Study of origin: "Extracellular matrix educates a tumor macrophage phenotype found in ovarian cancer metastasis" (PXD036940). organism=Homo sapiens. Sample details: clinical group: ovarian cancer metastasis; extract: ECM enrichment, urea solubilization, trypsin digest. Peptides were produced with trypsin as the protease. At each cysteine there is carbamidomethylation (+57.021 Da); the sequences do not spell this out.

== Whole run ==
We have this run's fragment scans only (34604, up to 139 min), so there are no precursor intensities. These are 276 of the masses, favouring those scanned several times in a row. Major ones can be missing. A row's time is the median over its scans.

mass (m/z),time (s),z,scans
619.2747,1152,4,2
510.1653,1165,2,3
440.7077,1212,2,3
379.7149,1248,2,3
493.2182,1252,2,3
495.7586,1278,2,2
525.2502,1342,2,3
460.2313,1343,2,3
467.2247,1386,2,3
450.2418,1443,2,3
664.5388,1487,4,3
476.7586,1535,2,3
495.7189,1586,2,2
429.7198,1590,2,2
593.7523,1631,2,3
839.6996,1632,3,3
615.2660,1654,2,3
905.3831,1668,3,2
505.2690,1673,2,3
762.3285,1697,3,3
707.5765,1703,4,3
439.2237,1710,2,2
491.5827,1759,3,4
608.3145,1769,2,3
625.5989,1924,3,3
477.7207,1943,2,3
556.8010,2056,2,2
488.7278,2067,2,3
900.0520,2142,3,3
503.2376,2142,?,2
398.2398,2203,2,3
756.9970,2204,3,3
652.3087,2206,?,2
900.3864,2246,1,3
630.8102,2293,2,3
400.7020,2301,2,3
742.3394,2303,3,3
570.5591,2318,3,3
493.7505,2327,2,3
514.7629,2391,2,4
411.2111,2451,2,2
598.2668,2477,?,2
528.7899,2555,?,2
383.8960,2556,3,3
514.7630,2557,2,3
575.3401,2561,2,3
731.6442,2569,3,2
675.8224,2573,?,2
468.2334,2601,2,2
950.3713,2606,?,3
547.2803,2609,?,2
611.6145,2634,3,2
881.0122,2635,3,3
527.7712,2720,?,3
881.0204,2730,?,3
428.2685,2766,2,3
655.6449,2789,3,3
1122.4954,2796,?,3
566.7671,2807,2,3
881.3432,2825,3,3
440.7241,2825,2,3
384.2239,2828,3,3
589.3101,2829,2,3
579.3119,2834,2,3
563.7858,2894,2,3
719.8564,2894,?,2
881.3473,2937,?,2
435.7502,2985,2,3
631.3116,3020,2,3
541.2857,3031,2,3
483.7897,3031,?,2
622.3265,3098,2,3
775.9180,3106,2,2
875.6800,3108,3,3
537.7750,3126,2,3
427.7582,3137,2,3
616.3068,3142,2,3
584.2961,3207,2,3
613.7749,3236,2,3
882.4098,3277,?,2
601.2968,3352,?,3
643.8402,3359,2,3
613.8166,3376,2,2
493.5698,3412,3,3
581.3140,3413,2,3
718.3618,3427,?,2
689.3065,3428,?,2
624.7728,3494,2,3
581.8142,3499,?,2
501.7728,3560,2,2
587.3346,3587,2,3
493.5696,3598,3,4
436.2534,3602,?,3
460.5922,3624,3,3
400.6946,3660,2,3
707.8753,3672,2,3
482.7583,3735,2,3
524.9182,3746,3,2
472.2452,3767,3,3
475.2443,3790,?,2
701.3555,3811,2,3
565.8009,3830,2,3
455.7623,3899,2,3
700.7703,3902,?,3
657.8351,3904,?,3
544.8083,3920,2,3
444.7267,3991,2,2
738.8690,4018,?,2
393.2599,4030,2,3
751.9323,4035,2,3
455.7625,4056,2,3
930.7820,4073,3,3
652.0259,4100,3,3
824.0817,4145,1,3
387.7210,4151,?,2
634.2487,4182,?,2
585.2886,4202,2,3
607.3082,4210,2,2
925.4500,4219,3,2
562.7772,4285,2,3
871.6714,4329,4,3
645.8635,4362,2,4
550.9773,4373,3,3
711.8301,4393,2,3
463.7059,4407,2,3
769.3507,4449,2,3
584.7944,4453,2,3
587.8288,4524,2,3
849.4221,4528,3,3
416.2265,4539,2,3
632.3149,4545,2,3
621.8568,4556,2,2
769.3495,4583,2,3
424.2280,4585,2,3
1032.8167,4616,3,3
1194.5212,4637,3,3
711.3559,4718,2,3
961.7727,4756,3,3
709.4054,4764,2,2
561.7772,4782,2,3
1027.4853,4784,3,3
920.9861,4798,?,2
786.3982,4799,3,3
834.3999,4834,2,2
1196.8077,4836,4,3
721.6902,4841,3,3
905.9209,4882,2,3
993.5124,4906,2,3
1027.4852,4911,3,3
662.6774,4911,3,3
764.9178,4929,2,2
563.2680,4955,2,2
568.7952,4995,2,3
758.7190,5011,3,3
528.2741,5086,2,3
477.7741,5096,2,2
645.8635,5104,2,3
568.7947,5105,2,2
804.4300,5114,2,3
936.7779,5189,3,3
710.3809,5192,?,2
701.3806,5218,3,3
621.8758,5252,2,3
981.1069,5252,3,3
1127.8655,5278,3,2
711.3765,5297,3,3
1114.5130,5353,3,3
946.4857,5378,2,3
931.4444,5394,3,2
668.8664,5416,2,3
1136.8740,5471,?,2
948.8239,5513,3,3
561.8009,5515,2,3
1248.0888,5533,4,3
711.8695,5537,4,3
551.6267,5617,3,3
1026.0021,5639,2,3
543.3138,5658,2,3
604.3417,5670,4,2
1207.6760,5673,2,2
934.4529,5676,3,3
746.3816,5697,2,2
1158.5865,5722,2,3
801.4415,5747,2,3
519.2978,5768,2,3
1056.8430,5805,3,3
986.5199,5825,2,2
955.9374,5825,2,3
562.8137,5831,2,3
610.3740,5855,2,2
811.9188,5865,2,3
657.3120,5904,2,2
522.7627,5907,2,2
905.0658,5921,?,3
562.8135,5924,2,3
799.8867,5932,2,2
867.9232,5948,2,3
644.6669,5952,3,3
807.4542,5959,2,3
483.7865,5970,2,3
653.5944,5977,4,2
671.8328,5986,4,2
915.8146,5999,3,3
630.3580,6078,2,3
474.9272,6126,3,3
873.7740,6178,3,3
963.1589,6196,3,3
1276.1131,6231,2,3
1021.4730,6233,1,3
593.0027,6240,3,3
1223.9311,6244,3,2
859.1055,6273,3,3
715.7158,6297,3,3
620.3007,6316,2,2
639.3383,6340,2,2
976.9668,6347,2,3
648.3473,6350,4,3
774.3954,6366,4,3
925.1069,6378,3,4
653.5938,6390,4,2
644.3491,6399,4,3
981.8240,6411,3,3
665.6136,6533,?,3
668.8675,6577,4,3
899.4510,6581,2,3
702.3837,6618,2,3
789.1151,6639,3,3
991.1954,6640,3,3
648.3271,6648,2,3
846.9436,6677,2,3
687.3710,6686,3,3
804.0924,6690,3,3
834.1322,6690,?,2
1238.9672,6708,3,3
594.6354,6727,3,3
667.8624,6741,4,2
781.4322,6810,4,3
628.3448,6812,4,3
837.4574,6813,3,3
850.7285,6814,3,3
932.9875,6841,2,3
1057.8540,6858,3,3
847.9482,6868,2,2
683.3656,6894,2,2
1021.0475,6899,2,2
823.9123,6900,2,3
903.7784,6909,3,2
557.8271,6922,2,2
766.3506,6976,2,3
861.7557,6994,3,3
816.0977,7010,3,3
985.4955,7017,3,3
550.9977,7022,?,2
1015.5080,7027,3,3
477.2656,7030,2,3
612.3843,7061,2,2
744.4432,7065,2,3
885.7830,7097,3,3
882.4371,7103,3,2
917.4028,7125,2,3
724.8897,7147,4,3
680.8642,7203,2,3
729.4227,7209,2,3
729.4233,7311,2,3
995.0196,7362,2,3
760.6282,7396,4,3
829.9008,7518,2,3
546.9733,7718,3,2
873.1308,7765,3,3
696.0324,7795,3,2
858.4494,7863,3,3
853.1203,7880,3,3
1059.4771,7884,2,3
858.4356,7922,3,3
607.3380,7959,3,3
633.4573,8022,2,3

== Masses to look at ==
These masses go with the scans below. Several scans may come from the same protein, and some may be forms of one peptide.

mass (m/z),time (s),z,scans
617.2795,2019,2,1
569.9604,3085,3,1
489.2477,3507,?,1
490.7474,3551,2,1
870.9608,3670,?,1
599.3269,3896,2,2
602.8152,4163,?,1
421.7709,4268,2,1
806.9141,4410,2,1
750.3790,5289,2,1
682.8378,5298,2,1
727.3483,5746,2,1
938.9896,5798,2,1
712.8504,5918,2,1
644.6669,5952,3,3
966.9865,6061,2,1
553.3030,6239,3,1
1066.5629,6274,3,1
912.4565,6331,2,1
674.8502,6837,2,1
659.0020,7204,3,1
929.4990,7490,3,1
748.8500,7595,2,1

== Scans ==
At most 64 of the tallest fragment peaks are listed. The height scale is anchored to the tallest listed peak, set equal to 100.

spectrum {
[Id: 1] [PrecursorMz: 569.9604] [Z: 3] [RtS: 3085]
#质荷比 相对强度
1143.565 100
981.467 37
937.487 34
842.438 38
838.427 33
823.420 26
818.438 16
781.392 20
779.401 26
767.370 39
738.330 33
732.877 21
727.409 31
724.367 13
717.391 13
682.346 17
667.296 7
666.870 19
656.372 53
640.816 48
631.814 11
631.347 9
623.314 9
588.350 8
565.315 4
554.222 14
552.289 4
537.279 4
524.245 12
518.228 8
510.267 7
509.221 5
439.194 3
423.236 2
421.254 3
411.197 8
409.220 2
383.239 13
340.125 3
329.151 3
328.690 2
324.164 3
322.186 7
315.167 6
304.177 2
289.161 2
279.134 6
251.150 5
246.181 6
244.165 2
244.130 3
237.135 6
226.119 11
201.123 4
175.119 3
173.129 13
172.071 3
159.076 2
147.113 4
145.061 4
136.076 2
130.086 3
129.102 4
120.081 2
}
Interpretation: [Carbamyl]-TVAIHSDVDASSVHVK (confidence 90%)
Protein: Propionyl-CoA carboxylase alpha chain, mitochondrial (PCCA, P05165)
Labelled peaks: 129.102 = y1-H2O; 130.086 = y1-NH3; 145.061 = b1; 147.113 = y1; 159.076 = internal AS; 226.119 = b2-H2O; 237.135 = internal VH; 244.130 = b2; 246.181 = y2; 251.150 = internal IH; 315.167 = b3; 322.186 = internal AIH; 328.690 = y6++; 340.125 = internal HSD; 383.239 = y3; 409.220 = internal AIHS; 411.197 = internal SSVH; 421.254 = internal VAIH; 423.236 = internal SVHV; 439.194 = internal HSDV; 565.315 = b5; 631.814 = y12-H2O++; 640.816 = y12++; 656.372 = y6; 724.367 = y14-NH3++; 727.409 = y7; 732.877 = y14++; 767.370 = b7; 781.392 = b15++; 842.438 = y8; 981.467 = b9; 1143.565 = y11

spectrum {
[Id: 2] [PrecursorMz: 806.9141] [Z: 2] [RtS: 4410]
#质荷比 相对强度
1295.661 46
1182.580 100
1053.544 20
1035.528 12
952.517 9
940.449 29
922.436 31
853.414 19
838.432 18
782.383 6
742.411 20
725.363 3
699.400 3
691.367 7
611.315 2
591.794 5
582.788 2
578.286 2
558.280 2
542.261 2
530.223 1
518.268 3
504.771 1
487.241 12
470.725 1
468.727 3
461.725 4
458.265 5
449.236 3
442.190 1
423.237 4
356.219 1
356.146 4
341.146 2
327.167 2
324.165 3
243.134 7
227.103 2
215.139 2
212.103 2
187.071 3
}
Interpretation: VSHVSTGGGASLELLEG (confidence 99%)
Protein: Phosphoglycerate kinase 1 (PGK1, P00558) (or a close relative)
Labelled peaks: 187.071 = y2-H2O; 215.139 = internal LE-CO; 243.134 = internal LE; 324.165 = b3; 356.219 = internal LEL; 423.237 = b4; 461.725 = b11-H2O++; 470.725 = b11++; 518.268 = b12-H2O++; 582.788 = b13-H2O++; 591.794 = b13++; 611.315 = b6; 725.363 = b8; 742.411 = y7-H2O; 782.383 = b9; 853.414 = b10; 922.436 = b11-H2O; 940.449 = b11; 1035.528 = b12-H2O; 1053.544 = b12; 1182.580 = b13; 1295.661 = b14

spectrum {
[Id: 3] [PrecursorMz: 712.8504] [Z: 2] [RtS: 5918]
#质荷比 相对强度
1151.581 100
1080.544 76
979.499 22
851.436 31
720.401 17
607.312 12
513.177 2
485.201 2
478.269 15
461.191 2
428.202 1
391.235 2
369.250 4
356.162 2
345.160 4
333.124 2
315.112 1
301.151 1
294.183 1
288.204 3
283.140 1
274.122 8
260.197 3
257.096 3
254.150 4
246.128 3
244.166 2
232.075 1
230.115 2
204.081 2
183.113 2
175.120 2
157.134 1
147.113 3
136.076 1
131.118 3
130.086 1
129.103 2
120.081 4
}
Interpretation: ICATQMLESMIK (confidence 99%)
Protein: Pyruvate kinase PKM (PKM, P14618)
Labelled peaks: 129.103 = y1-H2O; 130.086 = y1-NH3; 147.113 = y1; 204.081 = internal CA-CO; 230.115 = internal TQ; 232.075 = internal CA; 246.128 = a2; 260.197 = y2; 274.122 = b2; 283.140 = internal ATQ-H2O; 301.151 = internal ATQ; 315.112 = internal CAT-H2O; 333.124 = internal CAT; 345.160 = b3; 391.235 = y3; 478.269 = y4; 607.312 = y5; 720.401 = y6; 851.436 = y7; 979.499 = y8; 1080.544 = y9; 1151.581 = y10

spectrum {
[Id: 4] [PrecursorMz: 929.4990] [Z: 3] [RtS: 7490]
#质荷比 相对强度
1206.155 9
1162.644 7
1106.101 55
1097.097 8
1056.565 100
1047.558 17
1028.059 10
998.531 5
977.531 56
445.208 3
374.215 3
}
Interpretation: LN[Deamidated]FSLVGTPLSAFGNLRPVLAEDAQR (confidence 90%)
Protein: Integrin alpha-M (ITGAM, P11215)
Labelled peaks: 374.215 = y3; 445.208 = b4-H2O; 977.531 = y18++; 998.531 = y9; 1028.059 = y19++; 1047.558 = y20-H2O++; 1056.565 = y20++; 1097.097 = y21-H2O++; 1106.101 = y21++; 1162.644 = y22++; 1206.155 = y23++

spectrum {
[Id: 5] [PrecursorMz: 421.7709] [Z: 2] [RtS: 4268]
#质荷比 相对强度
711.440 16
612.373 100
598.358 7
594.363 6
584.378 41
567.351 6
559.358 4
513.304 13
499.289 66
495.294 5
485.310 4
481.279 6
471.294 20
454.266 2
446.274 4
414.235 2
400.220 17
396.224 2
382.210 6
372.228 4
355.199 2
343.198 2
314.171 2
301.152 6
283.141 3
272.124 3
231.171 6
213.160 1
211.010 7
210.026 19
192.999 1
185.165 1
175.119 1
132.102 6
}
Interpretation: KGDVVIVL (confidence 99%)
Protein: Pyruvate kinase PKM (PKM, P14618)
Labelled peaks: 132.102 = y1; 213.160 = y2-H2O; 231.171 = y2; 272.124 = internal GDV; 283.141 = b3-H2O; 301.152 = b3; 314.171 = internal DVV; 372.228 = a4; 382.210 = b4-H2O; 400.220 = b4; 471.294 = a5; 481.279 = b5-H2O; 499.289 = b5; 584.378 = a6; 594.363 = b6-H2O; 612.373 = b6; 711.440 = b7

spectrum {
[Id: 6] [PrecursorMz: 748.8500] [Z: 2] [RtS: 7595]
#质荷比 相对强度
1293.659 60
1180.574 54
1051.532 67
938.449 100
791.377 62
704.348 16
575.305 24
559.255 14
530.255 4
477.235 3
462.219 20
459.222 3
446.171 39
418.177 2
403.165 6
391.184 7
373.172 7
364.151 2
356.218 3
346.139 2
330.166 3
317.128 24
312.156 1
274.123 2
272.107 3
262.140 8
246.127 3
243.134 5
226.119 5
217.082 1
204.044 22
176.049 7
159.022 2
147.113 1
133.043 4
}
Interpretation: [Carbamyl]-CLELFSELAEDK (confidence 90%)
Protein: Heat shock protein HSP 90-beta (HSP90AB1, P08238)
Labelled peaks: 133.043 = Imm-C(cam); 147.113 = y1; 176.049 = a1; 204.044 = b1; 217.082 = internal SE; 243.134 = internal LE; 262.140 = y2; 312.156 = internal SEL-H2O; 317.128 = b2; 330.166 = internal SEL; 346.139 = internal FSE-H2O; 356.218 = internal LEL; 364.151 = internal FSE; 373.172 = y3-H2O; 391.184 = y3; 418.177 = a3; 446.171 = b3; 462.219 = y4; 477.235 = internal ELFS; 559.255 = b4; 575.305 = y5; 704.348 = y6; 791.377 = y7; 938.449 = y8; 1051.532 = y9; 1180.574 = y10; 1293.659 = y11

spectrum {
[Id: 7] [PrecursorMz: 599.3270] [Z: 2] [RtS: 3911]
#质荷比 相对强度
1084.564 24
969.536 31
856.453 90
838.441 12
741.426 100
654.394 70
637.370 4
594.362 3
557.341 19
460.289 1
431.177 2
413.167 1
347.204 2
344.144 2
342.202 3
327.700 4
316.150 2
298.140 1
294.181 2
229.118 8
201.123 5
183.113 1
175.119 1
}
Interpretation: LDIDSPPITAR (confidence 99%)
Protein: Pyruvate kinase PKM (PKM, P14618)
Labelled peaks: 175.119 = y1; 201.123 = a2; 229.118 = b2; 298.140 = internal IDS-H2O; 316.150 = internal IDS; 327.700 = y6++; 342.202 = b3; 344.144 = internal DID; 347.204 = y3; 431.177 = internal DIDS; 460.289 = y4; 557.341 = y5; 637.370 = y6-NH3; 654.394 = y6; 741.426 = y7; 838.441 = y8-H2O; 856.453 = y8; 969.536 = y9; 1084.564 = y10

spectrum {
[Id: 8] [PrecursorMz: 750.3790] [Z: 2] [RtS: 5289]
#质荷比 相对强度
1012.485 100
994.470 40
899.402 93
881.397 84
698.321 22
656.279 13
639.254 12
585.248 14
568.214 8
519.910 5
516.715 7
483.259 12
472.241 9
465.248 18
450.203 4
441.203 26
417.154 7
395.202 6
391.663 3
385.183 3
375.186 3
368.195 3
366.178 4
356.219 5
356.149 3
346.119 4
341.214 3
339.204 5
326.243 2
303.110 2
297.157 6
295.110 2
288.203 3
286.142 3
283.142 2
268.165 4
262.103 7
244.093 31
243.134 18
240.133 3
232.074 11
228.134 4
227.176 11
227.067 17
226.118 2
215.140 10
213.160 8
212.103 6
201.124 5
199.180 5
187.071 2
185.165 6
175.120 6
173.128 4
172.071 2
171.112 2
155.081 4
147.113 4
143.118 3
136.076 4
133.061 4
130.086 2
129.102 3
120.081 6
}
Interpretation: ACANPAAGSVILLEN (confidence 99%)
Protein: Phosphoglycerate kinase 1 (PGK1, P00558)
Labelled peaks: 133.061 = y1; 185.165 = internal VI-CO; 199.180 = internal IL-CO; 212.103 = internal NP; 213.160 = internal VI; 215.140 = internal LE-CO; 227.176 = internal IL; 232.074 = b2; 240.133 = internal PAA; 243.134 = internal LE; 244.093 = y2-H2O; 262.103 = y2; 283.142 = internal ANP; 297.157 = internal PAAG; 303.110 = b3; 326.243 = internal VIL; 346.119 = internal CAN; 356.219 = internal LLE; 375.186 = y3; 417.154 = b4; 568.214 = b6-NH3; 585.248 = b6; 639.254 = b7-NH3; 656.279 = b7; 881.397 = b10-H2O; 899.402 = b10; 994.470 = b11-H2O; 1012.485 = b11

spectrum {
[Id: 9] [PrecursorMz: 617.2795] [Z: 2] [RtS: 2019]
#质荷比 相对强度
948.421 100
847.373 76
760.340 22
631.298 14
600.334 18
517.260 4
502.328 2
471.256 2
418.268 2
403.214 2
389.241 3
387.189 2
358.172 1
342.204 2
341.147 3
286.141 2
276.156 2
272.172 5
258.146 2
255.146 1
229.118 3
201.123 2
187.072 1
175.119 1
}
Interpretation: AN[Deamidated]VTSENNMPR (confidence 98%)
Protein: Integrin alpha-M (ITGAM, P11215)
Labelled peaks: 175.119 = y1; 187.072 = b2; 201.123 = internal VT; 255.146 = y2-NH3; 258.146 = a3; 272.172 = y2; 286.141 = b3; 387.189 = b4; 403.214 = y3; 517.260 = y4; 631.298 = y5; 760.340 = y6; 847.373 = y7; 948.421 = y8

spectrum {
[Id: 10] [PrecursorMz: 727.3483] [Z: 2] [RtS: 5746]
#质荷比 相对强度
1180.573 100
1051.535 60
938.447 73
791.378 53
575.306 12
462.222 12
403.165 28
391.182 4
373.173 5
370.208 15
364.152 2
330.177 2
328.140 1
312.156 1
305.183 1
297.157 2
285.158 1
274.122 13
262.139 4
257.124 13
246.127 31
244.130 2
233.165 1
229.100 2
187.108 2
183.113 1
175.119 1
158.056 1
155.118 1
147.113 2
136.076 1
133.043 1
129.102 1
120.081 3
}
Compared with scan 6, this peptide measures about 43.00 Da lighter. Recurring here: that scan's y2, y3, y4, y5, y7, y8, y9 and y10. Moved by the same mass: that scan's b2 to 274.122, b3 to 403.165.
Interpretation: CLELFSELAEDK (confidence 99%)
Protein: Heat shock protein HSP 90-beta (HSP90AB1, P08238)
Labelled peaks: 120.081 = Imm-F; 129.102 = y1-H2O; 133.043 = a1; 147.113 = y1; 244.130 = y2-H2O; 246.127 = a2; 262.139 = y2; 274.122 = b2; 364.152 = internal FSE; 373.173 = y3-H2O; 391.182 = y3; 403.165 = b3; 462.222 = y4; 575.306 = y5; 791.378 = y7; 938.447 = y8; 1051.535 = y9; 1180.573 = y10

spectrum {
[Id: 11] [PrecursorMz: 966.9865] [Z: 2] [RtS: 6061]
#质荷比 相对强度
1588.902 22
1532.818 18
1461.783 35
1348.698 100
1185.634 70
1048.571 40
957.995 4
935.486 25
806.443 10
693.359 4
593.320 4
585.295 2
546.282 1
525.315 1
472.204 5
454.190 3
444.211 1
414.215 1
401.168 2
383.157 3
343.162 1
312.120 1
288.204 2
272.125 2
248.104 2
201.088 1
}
Interpretation: EAEAAIYHLQ[Deamidated]LFEELR (confidence 99%)
Protein: Pyruvate kinase PKM (PKM, P14618)
Labelled peaks: 201.088 = b2; 272.125 = internal AEA; 288.204 = y2; 312.120 = b3-H2O; 343.162 = internal AEAA; 383.157 = b4-H2O; 401.168 = b4; 414.215 = internal IYH; 444.211 = a5; 454.190 = b5-H2O; 472.204 = b5; 585.295 = b6; 593.320 = y9++; 693.359 = y5; 806.443 = y6; 935.486 = y7; 957.995 = p-H2O++; 1048.571 = y8; 1185.634 = y9; 1348.698 = y10; 1461.783 = y11; 1532.818 = y12

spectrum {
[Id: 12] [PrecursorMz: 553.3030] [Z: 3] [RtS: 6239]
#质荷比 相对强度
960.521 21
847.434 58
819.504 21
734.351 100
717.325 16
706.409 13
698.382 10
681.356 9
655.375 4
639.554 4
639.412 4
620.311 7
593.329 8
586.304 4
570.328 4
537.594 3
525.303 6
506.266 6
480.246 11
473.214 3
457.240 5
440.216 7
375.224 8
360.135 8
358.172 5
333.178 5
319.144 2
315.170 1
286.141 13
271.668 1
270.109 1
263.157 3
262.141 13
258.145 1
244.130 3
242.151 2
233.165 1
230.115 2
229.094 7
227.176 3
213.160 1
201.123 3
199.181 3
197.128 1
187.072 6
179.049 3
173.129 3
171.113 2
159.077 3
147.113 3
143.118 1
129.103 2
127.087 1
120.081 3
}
Interpretation: VADK[Carbamyl]IQLINNMLDK (confidence 85%)
Protein: Phosphoglycerate kinase 1 (PGK1, P00558)
Labelled peaks: 129.103 = y1-H2O; 143.118 = a2; 147.113 = y1; 159.077 = internal AD-CO; 171.113 = b2; 187.072 = internal AD; 199.181 = internal LI-CO; 227.176 = internal LI; 229.094 = internal NN; 242.151 = internal IQ; 244.130 = y2-H2O; 258.145 = a3; 262.141 = y2; 286.141 = b3; 358.172 = internal ADK[Carbamyl]; 360.135 = internal NNM; 375.224 = y3; 440.216 = b4-NH3; 457.240 = b4; 506.266 = y4; 570.328 = b5; 620.311 = y5; 681.356 = b6-NH3; 698.382 = b6; 717.325 = y6-NH3; 734.351 = y6; 847.434 = y7; 960.521 = y8

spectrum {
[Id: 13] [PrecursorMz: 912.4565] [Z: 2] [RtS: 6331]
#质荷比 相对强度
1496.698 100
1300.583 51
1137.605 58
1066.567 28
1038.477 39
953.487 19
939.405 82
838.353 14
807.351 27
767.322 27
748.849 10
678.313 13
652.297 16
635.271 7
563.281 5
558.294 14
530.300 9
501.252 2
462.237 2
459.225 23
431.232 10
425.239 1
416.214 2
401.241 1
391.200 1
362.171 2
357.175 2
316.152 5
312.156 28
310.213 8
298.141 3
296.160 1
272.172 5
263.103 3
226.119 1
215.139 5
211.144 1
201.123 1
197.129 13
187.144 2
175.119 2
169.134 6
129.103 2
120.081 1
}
Interpretation: ITLPVDFVTADKFDEN (confidence 99%)
Protein: Phosphoglycerate kinase 1 (PGK1, P00558)
Labelled peaks: 120.081 = Imm-F; 187.144 = a2; 197.129 = b2-H2O; 201.123 = internal VT; 211.144 = internal LP; 215.139 = b2; 263.103 = internal DF; 310.213 = b3-H2O; 312.156 = internal PVD; 362.171 = internal VDF; 391.200 = internal DKF; 416.214 = internal TADK; 425.239 = internal LPVD; 459.225 = internal PVDF; 462.237 = internal ADKF; 558.294 = internal PVDFV; 635.271 = y5-NH3; 652.297 = y5; 748.849 = y13++; 767.322 = y6; 838.353 = y7; 939.405 = y8; 1038.477 = y9; 1300.583 = y11; 1496.698 = y13

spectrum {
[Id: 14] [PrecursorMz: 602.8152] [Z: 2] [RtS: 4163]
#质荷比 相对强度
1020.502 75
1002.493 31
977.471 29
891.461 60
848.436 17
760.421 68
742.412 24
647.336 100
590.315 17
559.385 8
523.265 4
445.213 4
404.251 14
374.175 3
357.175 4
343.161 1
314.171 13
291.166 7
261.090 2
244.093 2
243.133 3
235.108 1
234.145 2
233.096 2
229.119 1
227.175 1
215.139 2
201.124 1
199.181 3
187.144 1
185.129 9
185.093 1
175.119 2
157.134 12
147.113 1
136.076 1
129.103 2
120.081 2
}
Interpretation: AIEMLGGELGSK (confidence 99%)
Protein: Fumarate hydratase, mitochondrial (FH, P07954)
Labelled peaks: 129.103 = y1-H2O; 147.113 = y1; 157.134 = a2; 185.129 = b2; 215.139 = internal IE-CO; 233.096 = internal EM-CO; 234.145 = y2; 243.133 = internal IE; 244.093 = internal GGE; 261.090 = internal EM; 291.166 = y3; 314.171 = b3; 357.175 = internal LGGE; 374.175 = internal IEM; 404.251 = y4; 445.213 = b4; 590.315 = y6; 647.336 = y7; 742.412 = y8-H2O; 760.421 = y8; 891.461 = y9; 1002.493 = y10-H2O; 1020.502 = y10

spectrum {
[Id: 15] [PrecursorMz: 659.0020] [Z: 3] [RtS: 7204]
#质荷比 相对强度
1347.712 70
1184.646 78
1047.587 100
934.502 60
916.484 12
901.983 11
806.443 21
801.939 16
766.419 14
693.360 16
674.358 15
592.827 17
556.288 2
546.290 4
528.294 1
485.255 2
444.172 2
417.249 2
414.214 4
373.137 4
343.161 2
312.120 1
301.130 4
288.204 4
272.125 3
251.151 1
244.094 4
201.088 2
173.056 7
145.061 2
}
Relative to scan 11, this peptide measures about 42.03 Da heavier. Recurring here: that scan's y2, y5 and y6.
Interpretation: [Carbamyl]-EAEAAIYHLQLFEELR (confidence 90%)
Protein: Pyruvate kinase PKM (PKM, P14618)
Labelled peaks: 145.061 = a1; 173.056 = b1; 201.088 = internal AE; 244.094 = b2; 251.151 = internal HL; 272.125 = internal AEA; 288.204 = y2; 301.130 = internal YH; 343.161 = internal AEAA; 373.137 = b3; 414.214 = internal IYH; 417.249 = y3; 444.172 = b4; 485.255 = internal AIYH; 546.290 = y4; 592.827 = y9++; 674.358 = y10++; 693.360 = y5; 766.419 = y12++; 801.939 = y13++; 806.443 = y6; 901.983 = y15++; 916.484 = y7-H2O; 934.502 = y7; 1047.587 = y8; 1184.646 = y9; 1347.712 = y10

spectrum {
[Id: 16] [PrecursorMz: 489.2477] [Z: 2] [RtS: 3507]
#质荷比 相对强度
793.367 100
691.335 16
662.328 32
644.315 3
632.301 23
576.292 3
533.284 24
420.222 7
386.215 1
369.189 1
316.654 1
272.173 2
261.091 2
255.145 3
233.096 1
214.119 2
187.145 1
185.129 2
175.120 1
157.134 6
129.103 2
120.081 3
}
Interpretation: AIMEFNPR (confidence 99%)
Protein: Integrin alpha-M (ITGAM, P11215)
Labelled peaks: 120.081 = Imm-F; 157.134 = a2; 175.120 = y1; 185.129 = b2; 233.096 = internal ME-CO; 255.145 = y2-NH3; 261.091 = internal ME; 272.173 = y2; 369.189 = y3-NH3; 386.215 = y3; 533.284 = y4; 644.315 = y5-H2O; 662.328 = y5; 793.367 = y6

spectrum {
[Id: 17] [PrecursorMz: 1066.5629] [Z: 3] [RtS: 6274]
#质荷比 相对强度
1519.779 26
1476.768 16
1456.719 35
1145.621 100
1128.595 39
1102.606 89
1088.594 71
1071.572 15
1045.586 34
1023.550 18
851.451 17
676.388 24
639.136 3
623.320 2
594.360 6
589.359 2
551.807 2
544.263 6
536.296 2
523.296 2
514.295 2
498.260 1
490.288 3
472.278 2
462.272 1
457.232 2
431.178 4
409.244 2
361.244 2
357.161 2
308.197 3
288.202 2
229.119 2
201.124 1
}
Interpretation: LDIDSPPITARN[Deamidated]TGIICTIGPASRSVETLK as its M+1 isotope (confidence 80%); or LDIDSPPITARNTGIICTIGPASRSVETLK as its M+2 isotope (confidence 10%)
Protein: Pyruvate kinase PKM (PKM, P14618)
Labelled peaks for the leading candidate: 201.124 = a2; 229.119 = b2; 361.244 = y3; 457.232 = b4; 472.278 = y4-H2O; 490.288 = y4; 544.263 = b5; 589.359 = y5; 676.388 = y6; 851.451 = b8; 1023.550 = b10

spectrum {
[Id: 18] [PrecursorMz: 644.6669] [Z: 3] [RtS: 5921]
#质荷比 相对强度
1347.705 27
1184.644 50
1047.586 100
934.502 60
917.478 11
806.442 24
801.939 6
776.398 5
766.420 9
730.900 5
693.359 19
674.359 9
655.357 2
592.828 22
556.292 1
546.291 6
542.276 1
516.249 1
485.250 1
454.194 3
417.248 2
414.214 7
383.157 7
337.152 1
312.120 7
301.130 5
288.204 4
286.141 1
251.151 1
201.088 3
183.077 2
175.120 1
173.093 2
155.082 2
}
Against scan 11, this peptide measures about 0.98 Da lighter. Recurring here: scan 11's b2, y2, y5 and y6. Shifted by that mass, divided by the ion's charge: that scan's y7 to 934.502, y8 to 1047.586, y9 to 1184.644, y9++ to 592.828, y10 to 1347.705.
Interpretation: EAEAAIYHLQLFEELR (confidence 99%)
Protein: Pyruvate kinase PKM (PKM, P14618)
Labelled peaks: 173.093 = a2; 175.120 = y1; 183.077 = b2-H2O; 201.088 = b2; 251.151 = internal HL; 288.204 = y2; 301.130 = internal YH; 312.120 = b3-H2O; 383.157 = b4-H2O; 414.214 = internal IYH; 417.248 = y3; 454.194 = b5-H2O; 485.250 = internal AIYH; 542.276 = internal YHLQ; 546.291 = y4; 592.828 = y9++; 674.359 = y10++; 693.359 = y5; 730.900 = y11++; 766.420 = y12++; 801.939 = y13++; 806.442 = y6; 917.478 = y7-NH3; 934.502 = y7; 1047.586 = y8; 1184.644 = y9; 1347.705 = y10

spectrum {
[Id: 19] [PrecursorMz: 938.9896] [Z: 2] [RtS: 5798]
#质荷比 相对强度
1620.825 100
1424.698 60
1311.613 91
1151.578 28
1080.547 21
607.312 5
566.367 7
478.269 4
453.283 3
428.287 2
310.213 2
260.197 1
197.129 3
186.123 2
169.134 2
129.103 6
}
Compared with scan 3, this peptide measures about 452.28 Da heavier. The peaks in common include scan 3's y2, y4, y5, y9 and y10.
Interpretation: AGKPVICATQMLESMIK (confidence 99%)
Protein: Pyruvate kinase PKM (PKM, P14618)
Labelled peaks: 129.103 = y1-H2O; 169.134 = internal PV-CO; 186.123 = internal GK; 197.129 = internal PV; 260.197 = y2; 310.213 = internal PVI; 453.283 = b5; 478.269 = y4; 566.367 = b6; 607.312 = y5; 1080.547 = y9; 1151.578 = y10; 1311.613 = y11; 1424.698 = y12; 1620.825 = y14

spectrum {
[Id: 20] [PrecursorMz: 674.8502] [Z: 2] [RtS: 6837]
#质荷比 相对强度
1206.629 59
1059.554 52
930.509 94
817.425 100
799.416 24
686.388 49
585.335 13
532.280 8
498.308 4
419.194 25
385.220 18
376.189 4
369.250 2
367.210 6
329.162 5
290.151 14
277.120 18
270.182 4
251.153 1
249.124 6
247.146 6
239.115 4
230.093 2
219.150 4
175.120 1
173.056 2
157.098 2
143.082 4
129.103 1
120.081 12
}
Interpretation: [Carbamyl]-VFELMTSLHTK (confidence 85%)
Protein: Proteasome activator complex subunit 1 (PSME1, Q06323)
Labelled peaks: 120.081 = Imm-F; 129.103 = y1-H2O; 143.082 = b1; 239.115 = internal HT; 249.124 = internal FE-CO; 251.153 = internal LH; 277.120 = internal FE; 290.151 = b2; 367.210 = y3-H2O; 385.220 = y3; 419.194 = b3; 498.308 = y4; 532.280 = b4; 585.335 = y5; 686.388 = y6; 799.416 = y7-H2O; 817.425 = y7; 930.509 = y8; 1059.554 = y9; 1206.629 = y10

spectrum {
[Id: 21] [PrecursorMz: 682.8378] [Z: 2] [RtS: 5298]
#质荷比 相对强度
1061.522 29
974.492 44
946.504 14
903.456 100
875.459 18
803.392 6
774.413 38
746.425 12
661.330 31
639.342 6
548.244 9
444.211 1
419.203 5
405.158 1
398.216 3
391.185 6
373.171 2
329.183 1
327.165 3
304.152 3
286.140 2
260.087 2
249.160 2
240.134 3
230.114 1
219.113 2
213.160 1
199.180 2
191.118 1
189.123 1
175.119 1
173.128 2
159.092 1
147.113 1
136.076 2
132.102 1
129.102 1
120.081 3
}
Interpretation: RFDEILEASDGI (confidence 99%)
Protein: Pyruvate kinase PKM (PKM, P14618)
Labelled peaks: 120.081 = Imm-F; 132.102 = y1; 189.123 = y2; 260.087 = internal SDG; 286.140 = y3-H2O; 304.152 = y3; 373.171 = y4-H2O; 391.185 = y4; 419.203 = b3; 444.211 = y5-H2O; 548.244 = b4; 661.330 = b5; 774.413 = b6; 875.459 = a7; 903.456 = b7; 946.504 = a8; 974.492 = b8; 1061.522 = b9

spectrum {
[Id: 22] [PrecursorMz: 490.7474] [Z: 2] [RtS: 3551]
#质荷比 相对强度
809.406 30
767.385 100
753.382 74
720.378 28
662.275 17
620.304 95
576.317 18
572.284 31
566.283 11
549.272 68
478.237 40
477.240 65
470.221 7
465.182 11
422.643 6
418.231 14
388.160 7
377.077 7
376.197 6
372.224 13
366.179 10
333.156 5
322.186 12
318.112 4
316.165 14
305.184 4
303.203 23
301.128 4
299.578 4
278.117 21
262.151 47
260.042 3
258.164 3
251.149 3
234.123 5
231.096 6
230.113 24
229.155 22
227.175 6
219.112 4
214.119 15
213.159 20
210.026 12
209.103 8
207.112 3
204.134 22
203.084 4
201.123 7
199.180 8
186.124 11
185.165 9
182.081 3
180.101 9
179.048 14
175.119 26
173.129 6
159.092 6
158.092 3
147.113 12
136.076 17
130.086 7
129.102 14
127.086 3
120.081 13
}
Interpretation: VNFAMN[Deamidated]VGK (confidence 99%)
Protein: Pyruvate kinase PKM (PKM, P14618)
Labelled peaks: 120.081 = Imm-F; 129.102 = y1-H2O; 130.086 = y1-NH3; 147.113 = y1; 186.124 = a2; 204.134 = y2; 214.119 = b2; 303.203 = y3; 318.112 = internal AMN[Deamidated]; 333.156 = internal NFA; 418.231 = y4; 465.182 = internal FAMN[Deamidated]; 549.272 = y5; 620.304 = y6; 767.385 = y7

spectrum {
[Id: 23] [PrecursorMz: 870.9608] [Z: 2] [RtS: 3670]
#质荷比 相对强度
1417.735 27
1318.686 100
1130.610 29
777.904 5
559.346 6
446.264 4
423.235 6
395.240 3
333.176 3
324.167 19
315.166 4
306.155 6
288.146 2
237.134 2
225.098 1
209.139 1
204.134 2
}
Interpretation: VSHVSTGGGASLELLEGK (confidence 90%)
Protein: Phosphoglycerate kinase 1 (PGK1, P00558) (or a close relative)
Labelled peaks: 204.134 = y2; 209.139 = internal HV-CO; 225.098 = internal SH; 237.134 = internal HV; 306.155 = b3-H2O; 315.166 = y3-H2O; 324.167 = b3; 333.176 = y3; 395.240 = a4; 423.235 = b4; 446.264 = y4; 559.346 = y5; 777.904 = y16++; 1130.610 = y12; 1318.686 = y14; 1417.735 = y15

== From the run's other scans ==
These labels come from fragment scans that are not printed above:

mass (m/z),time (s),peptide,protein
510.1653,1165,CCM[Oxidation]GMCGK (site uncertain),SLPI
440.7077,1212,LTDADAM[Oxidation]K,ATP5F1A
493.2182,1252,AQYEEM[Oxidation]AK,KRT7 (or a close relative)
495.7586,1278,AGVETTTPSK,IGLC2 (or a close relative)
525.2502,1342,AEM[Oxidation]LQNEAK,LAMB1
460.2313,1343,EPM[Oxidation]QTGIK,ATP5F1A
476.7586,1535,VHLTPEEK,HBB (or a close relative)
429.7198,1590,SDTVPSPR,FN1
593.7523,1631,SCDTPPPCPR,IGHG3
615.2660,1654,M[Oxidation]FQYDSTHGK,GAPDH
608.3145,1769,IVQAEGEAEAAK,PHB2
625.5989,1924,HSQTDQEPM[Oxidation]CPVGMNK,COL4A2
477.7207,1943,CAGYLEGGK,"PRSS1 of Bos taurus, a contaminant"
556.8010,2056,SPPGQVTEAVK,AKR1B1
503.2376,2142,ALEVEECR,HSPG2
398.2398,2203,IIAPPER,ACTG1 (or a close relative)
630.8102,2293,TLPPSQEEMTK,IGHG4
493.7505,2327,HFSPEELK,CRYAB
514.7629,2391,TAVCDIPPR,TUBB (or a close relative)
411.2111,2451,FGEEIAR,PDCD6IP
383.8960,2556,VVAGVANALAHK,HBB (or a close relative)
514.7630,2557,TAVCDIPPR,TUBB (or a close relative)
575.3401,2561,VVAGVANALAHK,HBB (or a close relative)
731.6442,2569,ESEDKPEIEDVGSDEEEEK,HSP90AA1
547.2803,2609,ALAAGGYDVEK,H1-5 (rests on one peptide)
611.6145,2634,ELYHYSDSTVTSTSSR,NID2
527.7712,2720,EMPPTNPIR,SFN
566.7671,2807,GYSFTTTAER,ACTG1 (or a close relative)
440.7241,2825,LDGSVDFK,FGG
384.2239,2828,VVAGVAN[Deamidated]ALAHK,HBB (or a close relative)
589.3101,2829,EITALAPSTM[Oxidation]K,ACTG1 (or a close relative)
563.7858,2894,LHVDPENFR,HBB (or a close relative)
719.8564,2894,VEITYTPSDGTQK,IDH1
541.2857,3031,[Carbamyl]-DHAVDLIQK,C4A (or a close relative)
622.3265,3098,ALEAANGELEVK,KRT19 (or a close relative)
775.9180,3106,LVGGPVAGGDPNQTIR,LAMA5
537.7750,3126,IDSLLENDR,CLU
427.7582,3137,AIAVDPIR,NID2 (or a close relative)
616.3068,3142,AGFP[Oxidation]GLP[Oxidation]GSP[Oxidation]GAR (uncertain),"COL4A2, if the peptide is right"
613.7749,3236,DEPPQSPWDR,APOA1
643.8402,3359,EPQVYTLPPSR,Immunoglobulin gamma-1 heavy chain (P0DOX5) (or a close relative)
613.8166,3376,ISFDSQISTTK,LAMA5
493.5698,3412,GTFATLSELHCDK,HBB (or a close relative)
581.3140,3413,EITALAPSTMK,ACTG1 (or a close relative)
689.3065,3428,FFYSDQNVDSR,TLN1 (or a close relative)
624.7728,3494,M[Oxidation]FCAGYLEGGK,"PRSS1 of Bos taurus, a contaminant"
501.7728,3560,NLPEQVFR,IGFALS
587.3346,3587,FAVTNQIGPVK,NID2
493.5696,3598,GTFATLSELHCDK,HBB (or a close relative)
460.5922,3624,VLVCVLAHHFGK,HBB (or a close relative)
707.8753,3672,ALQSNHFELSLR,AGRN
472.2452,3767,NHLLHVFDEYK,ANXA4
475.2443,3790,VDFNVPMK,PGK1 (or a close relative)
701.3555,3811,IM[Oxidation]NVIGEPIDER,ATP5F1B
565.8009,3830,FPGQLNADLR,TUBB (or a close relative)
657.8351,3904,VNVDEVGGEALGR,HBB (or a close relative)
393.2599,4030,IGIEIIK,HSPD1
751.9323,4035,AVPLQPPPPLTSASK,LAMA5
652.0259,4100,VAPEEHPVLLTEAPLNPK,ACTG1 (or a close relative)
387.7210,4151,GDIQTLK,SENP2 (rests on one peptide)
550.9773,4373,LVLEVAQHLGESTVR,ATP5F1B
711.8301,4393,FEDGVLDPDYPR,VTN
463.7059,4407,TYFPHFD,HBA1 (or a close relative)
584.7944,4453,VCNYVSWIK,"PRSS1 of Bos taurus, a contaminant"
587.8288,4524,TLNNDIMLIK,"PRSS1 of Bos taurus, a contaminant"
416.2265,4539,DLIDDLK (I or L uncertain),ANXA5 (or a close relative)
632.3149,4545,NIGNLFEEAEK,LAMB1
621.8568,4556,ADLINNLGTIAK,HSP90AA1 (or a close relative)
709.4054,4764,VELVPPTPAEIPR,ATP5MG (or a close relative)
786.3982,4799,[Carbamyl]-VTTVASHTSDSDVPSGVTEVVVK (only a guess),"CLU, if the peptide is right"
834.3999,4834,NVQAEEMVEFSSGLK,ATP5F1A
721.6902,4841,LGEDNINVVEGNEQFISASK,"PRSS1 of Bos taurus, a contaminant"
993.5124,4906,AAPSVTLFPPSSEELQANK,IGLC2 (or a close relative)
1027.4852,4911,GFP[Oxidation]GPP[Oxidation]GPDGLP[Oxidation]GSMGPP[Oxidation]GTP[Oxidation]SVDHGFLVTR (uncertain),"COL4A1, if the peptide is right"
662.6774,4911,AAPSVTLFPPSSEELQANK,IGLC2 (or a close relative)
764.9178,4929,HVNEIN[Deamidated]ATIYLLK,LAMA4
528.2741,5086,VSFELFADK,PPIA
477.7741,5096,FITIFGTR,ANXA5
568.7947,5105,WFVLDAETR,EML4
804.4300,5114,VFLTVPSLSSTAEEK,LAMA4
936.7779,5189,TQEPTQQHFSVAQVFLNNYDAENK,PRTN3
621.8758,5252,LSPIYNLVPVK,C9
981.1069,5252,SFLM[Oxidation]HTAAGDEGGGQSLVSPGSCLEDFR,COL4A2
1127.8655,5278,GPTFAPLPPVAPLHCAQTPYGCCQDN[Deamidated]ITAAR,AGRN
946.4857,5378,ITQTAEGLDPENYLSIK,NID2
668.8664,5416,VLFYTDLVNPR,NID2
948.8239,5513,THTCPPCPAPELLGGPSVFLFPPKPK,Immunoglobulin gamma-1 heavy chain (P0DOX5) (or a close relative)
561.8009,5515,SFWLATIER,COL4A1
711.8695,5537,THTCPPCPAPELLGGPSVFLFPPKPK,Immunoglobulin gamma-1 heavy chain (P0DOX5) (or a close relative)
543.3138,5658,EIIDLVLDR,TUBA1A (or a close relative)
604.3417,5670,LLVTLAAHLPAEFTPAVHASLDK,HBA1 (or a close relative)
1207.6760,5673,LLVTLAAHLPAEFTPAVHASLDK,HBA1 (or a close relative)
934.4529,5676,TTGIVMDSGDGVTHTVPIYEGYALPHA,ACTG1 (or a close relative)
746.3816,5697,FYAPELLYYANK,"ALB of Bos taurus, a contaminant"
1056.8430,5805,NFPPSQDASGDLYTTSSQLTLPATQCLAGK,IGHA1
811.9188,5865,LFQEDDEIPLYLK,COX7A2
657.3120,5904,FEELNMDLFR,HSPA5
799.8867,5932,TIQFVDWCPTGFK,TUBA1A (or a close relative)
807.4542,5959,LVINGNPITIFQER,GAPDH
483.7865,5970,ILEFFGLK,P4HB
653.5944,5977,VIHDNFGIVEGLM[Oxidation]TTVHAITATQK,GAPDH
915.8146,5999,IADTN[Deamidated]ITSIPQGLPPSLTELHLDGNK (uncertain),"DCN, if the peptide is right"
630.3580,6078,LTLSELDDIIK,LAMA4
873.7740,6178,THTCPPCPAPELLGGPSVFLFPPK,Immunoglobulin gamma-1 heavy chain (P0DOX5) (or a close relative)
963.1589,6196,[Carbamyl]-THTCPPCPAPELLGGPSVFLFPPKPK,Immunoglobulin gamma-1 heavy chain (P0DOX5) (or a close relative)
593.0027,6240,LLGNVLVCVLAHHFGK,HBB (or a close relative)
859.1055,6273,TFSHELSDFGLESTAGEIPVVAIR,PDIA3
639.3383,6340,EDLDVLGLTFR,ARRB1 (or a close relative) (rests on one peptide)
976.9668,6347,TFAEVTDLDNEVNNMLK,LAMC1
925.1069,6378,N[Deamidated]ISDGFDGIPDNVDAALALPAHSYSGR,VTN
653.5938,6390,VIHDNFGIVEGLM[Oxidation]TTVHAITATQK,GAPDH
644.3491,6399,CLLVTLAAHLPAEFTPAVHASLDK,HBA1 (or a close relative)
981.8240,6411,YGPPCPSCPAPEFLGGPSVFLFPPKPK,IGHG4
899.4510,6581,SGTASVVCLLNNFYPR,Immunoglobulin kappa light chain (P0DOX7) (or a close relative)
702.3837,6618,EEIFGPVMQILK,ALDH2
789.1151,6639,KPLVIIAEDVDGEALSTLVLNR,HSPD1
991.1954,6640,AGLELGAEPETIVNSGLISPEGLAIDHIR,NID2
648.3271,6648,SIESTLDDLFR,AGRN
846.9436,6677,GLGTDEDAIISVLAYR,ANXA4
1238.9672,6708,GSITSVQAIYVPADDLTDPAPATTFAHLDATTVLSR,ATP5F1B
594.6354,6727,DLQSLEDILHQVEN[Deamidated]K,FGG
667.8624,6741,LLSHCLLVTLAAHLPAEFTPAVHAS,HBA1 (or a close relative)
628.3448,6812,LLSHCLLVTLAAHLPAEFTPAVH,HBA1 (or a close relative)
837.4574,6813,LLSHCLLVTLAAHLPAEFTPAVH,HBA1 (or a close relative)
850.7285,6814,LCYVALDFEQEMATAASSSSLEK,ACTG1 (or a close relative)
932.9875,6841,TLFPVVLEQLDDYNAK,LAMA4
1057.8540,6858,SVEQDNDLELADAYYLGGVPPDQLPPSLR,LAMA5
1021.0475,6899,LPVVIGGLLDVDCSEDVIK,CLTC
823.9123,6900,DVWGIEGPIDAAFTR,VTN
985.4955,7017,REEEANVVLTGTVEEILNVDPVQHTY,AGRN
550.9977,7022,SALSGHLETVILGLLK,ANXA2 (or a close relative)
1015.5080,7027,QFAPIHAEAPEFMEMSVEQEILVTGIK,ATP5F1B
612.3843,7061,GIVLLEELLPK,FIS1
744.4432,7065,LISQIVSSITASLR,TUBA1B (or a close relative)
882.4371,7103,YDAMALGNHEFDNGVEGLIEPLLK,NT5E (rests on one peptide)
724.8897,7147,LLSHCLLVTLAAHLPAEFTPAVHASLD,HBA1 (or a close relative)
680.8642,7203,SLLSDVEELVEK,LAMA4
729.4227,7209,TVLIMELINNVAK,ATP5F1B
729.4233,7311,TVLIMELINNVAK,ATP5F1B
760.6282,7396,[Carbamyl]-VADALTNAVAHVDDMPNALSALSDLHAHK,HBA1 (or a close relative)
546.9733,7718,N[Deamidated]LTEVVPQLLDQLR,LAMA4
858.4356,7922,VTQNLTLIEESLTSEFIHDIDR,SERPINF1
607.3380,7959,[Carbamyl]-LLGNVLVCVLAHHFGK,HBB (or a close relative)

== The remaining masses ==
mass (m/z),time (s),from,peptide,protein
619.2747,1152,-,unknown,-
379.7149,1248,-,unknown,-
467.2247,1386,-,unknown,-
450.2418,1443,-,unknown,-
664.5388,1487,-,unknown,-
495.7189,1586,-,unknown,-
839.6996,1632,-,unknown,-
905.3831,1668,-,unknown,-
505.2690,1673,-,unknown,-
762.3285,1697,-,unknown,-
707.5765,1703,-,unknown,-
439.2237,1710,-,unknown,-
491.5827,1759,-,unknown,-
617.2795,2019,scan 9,AN[Deamidated]VTSENNMPR,ITGAM
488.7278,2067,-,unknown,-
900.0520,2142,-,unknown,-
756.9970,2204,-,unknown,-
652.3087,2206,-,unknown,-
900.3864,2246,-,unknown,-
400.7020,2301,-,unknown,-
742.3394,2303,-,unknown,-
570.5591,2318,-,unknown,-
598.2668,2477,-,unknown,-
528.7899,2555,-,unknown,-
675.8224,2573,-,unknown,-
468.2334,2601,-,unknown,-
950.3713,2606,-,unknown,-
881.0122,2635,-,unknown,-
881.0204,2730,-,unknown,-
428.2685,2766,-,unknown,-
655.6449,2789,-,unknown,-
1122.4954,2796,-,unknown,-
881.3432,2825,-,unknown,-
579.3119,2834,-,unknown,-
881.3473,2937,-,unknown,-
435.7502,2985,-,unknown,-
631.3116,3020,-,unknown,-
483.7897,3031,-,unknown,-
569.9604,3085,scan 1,[Carbamyl]-TVAIHSDVDASSVHVK,PCCA
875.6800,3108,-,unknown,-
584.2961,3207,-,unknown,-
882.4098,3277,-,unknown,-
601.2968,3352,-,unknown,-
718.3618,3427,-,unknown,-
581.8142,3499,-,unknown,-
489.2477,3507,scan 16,AIMEFNPR,ITGAM
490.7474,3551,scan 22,VNFAMN[Deamidated]VGK,PKM
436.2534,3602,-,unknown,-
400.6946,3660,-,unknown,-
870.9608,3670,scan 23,VSHVSTGGGASLELLEGK,PGK1 (or a close relative)
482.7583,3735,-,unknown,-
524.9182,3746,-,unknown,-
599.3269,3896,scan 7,LDIDSPPITAR,PKM
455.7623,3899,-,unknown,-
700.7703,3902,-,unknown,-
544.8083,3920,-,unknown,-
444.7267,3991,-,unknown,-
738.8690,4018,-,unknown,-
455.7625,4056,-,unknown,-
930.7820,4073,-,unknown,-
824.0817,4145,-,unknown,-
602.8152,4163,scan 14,AIEMLGGELGSK,FH
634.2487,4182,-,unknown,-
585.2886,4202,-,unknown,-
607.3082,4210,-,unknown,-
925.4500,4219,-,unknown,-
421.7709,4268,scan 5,KGDVVIVL,PKM
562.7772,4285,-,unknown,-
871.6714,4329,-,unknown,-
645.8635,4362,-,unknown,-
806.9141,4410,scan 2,VSHVSTGGGASLELLEG,PGK1 (or a close relative)
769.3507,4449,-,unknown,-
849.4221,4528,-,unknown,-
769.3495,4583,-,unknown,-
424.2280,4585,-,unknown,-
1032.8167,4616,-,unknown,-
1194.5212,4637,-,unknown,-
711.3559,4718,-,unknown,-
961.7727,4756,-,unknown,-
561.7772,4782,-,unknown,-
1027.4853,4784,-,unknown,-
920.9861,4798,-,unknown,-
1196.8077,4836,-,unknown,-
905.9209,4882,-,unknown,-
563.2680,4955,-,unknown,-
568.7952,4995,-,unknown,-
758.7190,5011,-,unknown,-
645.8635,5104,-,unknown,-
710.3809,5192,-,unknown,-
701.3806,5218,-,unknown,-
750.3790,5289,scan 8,ACANPAAGSVILLEN,PGK1
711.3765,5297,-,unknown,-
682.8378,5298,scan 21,RFDEILEASDGI,PKM
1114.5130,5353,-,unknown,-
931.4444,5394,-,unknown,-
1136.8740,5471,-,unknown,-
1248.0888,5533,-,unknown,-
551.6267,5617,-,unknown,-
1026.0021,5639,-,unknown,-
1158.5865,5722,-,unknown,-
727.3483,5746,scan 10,CLELFSELAEDK,HSP90AB1
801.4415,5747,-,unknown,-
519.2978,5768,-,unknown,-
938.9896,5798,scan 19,AGKPVICATQMLESMIK,PKM
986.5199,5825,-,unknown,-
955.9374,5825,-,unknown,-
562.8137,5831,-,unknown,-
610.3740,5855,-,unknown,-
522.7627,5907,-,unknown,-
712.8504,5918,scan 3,ICATQMLESMIK,PKM
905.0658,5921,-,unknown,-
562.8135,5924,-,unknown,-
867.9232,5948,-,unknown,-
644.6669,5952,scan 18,EAEAAIYHLQLFEELR,PKM
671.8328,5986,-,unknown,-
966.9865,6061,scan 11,EAEAAIYHLQ[Deamidated]LFEELR,PKM
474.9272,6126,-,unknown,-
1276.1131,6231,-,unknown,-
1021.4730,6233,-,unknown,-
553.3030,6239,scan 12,VADK[Carbamyl]IQLINNMLDK,PGK1
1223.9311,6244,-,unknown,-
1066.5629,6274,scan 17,LDIDSPPITARN[Deamidated]TGIICTIGPASRSVETLK as its M+1 isotope (uncertain),PKM
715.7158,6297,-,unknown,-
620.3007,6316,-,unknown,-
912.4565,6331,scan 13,ITLPVDFVTADKFDEN,PGK1
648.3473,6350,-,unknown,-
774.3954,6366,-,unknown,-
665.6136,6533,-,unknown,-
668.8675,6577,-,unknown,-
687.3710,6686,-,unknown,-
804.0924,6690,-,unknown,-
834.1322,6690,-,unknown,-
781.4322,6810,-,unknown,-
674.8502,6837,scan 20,[Carbamyl]-VFELMTSLHTK,PSME1
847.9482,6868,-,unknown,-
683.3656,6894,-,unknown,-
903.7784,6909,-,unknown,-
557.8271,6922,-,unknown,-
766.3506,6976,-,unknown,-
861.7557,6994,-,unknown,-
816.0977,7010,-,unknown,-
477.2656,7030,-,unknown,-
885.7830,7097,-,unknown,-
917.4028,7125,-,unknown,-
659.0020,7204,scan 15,[Carbamyl]-EAEAAIYHLQLFEELR,PKM
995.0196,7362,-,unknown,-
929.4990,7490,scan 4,LN[Deamidated]FSLVGTPLSAFGNLRPVLAEDAQR,ITGAM
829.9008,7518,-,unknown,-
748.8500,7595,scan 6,[Carbamyl]-CLELFSELAEDK,HSP90AB1
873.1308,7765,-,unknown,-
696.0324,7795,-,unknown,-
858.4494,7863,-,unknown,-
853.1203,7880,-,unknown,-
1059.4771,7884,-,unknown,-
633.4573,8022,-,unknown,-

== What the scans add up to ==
- Scans 2, 8, 12, 13 and 23: 5 peptides of Phosphoglycerate kinase 1 (PGK1, P00558). These scans cover residues 107-121, 217-230, 280-295 and 389-406 of its 417 residues. 2 of the peptides could also come from a close relative.
- Scans 3, 5, 7, 11, 15, 17, 18, 19, 21 and 22: 8 peptides of Pyruvate kinase PKM (PKM, P14618). These scans cover residues 33-62, 279-290, 320-336, 384-399, 490-498 and 505-512 of its 531 residues.
- Scans 4, 9 and 16: 3 peptides of Integrin alpha-M (ITGAM, P11215). These scans cover residues 622-629, 733-758 and 899-909 of its 1152 residues.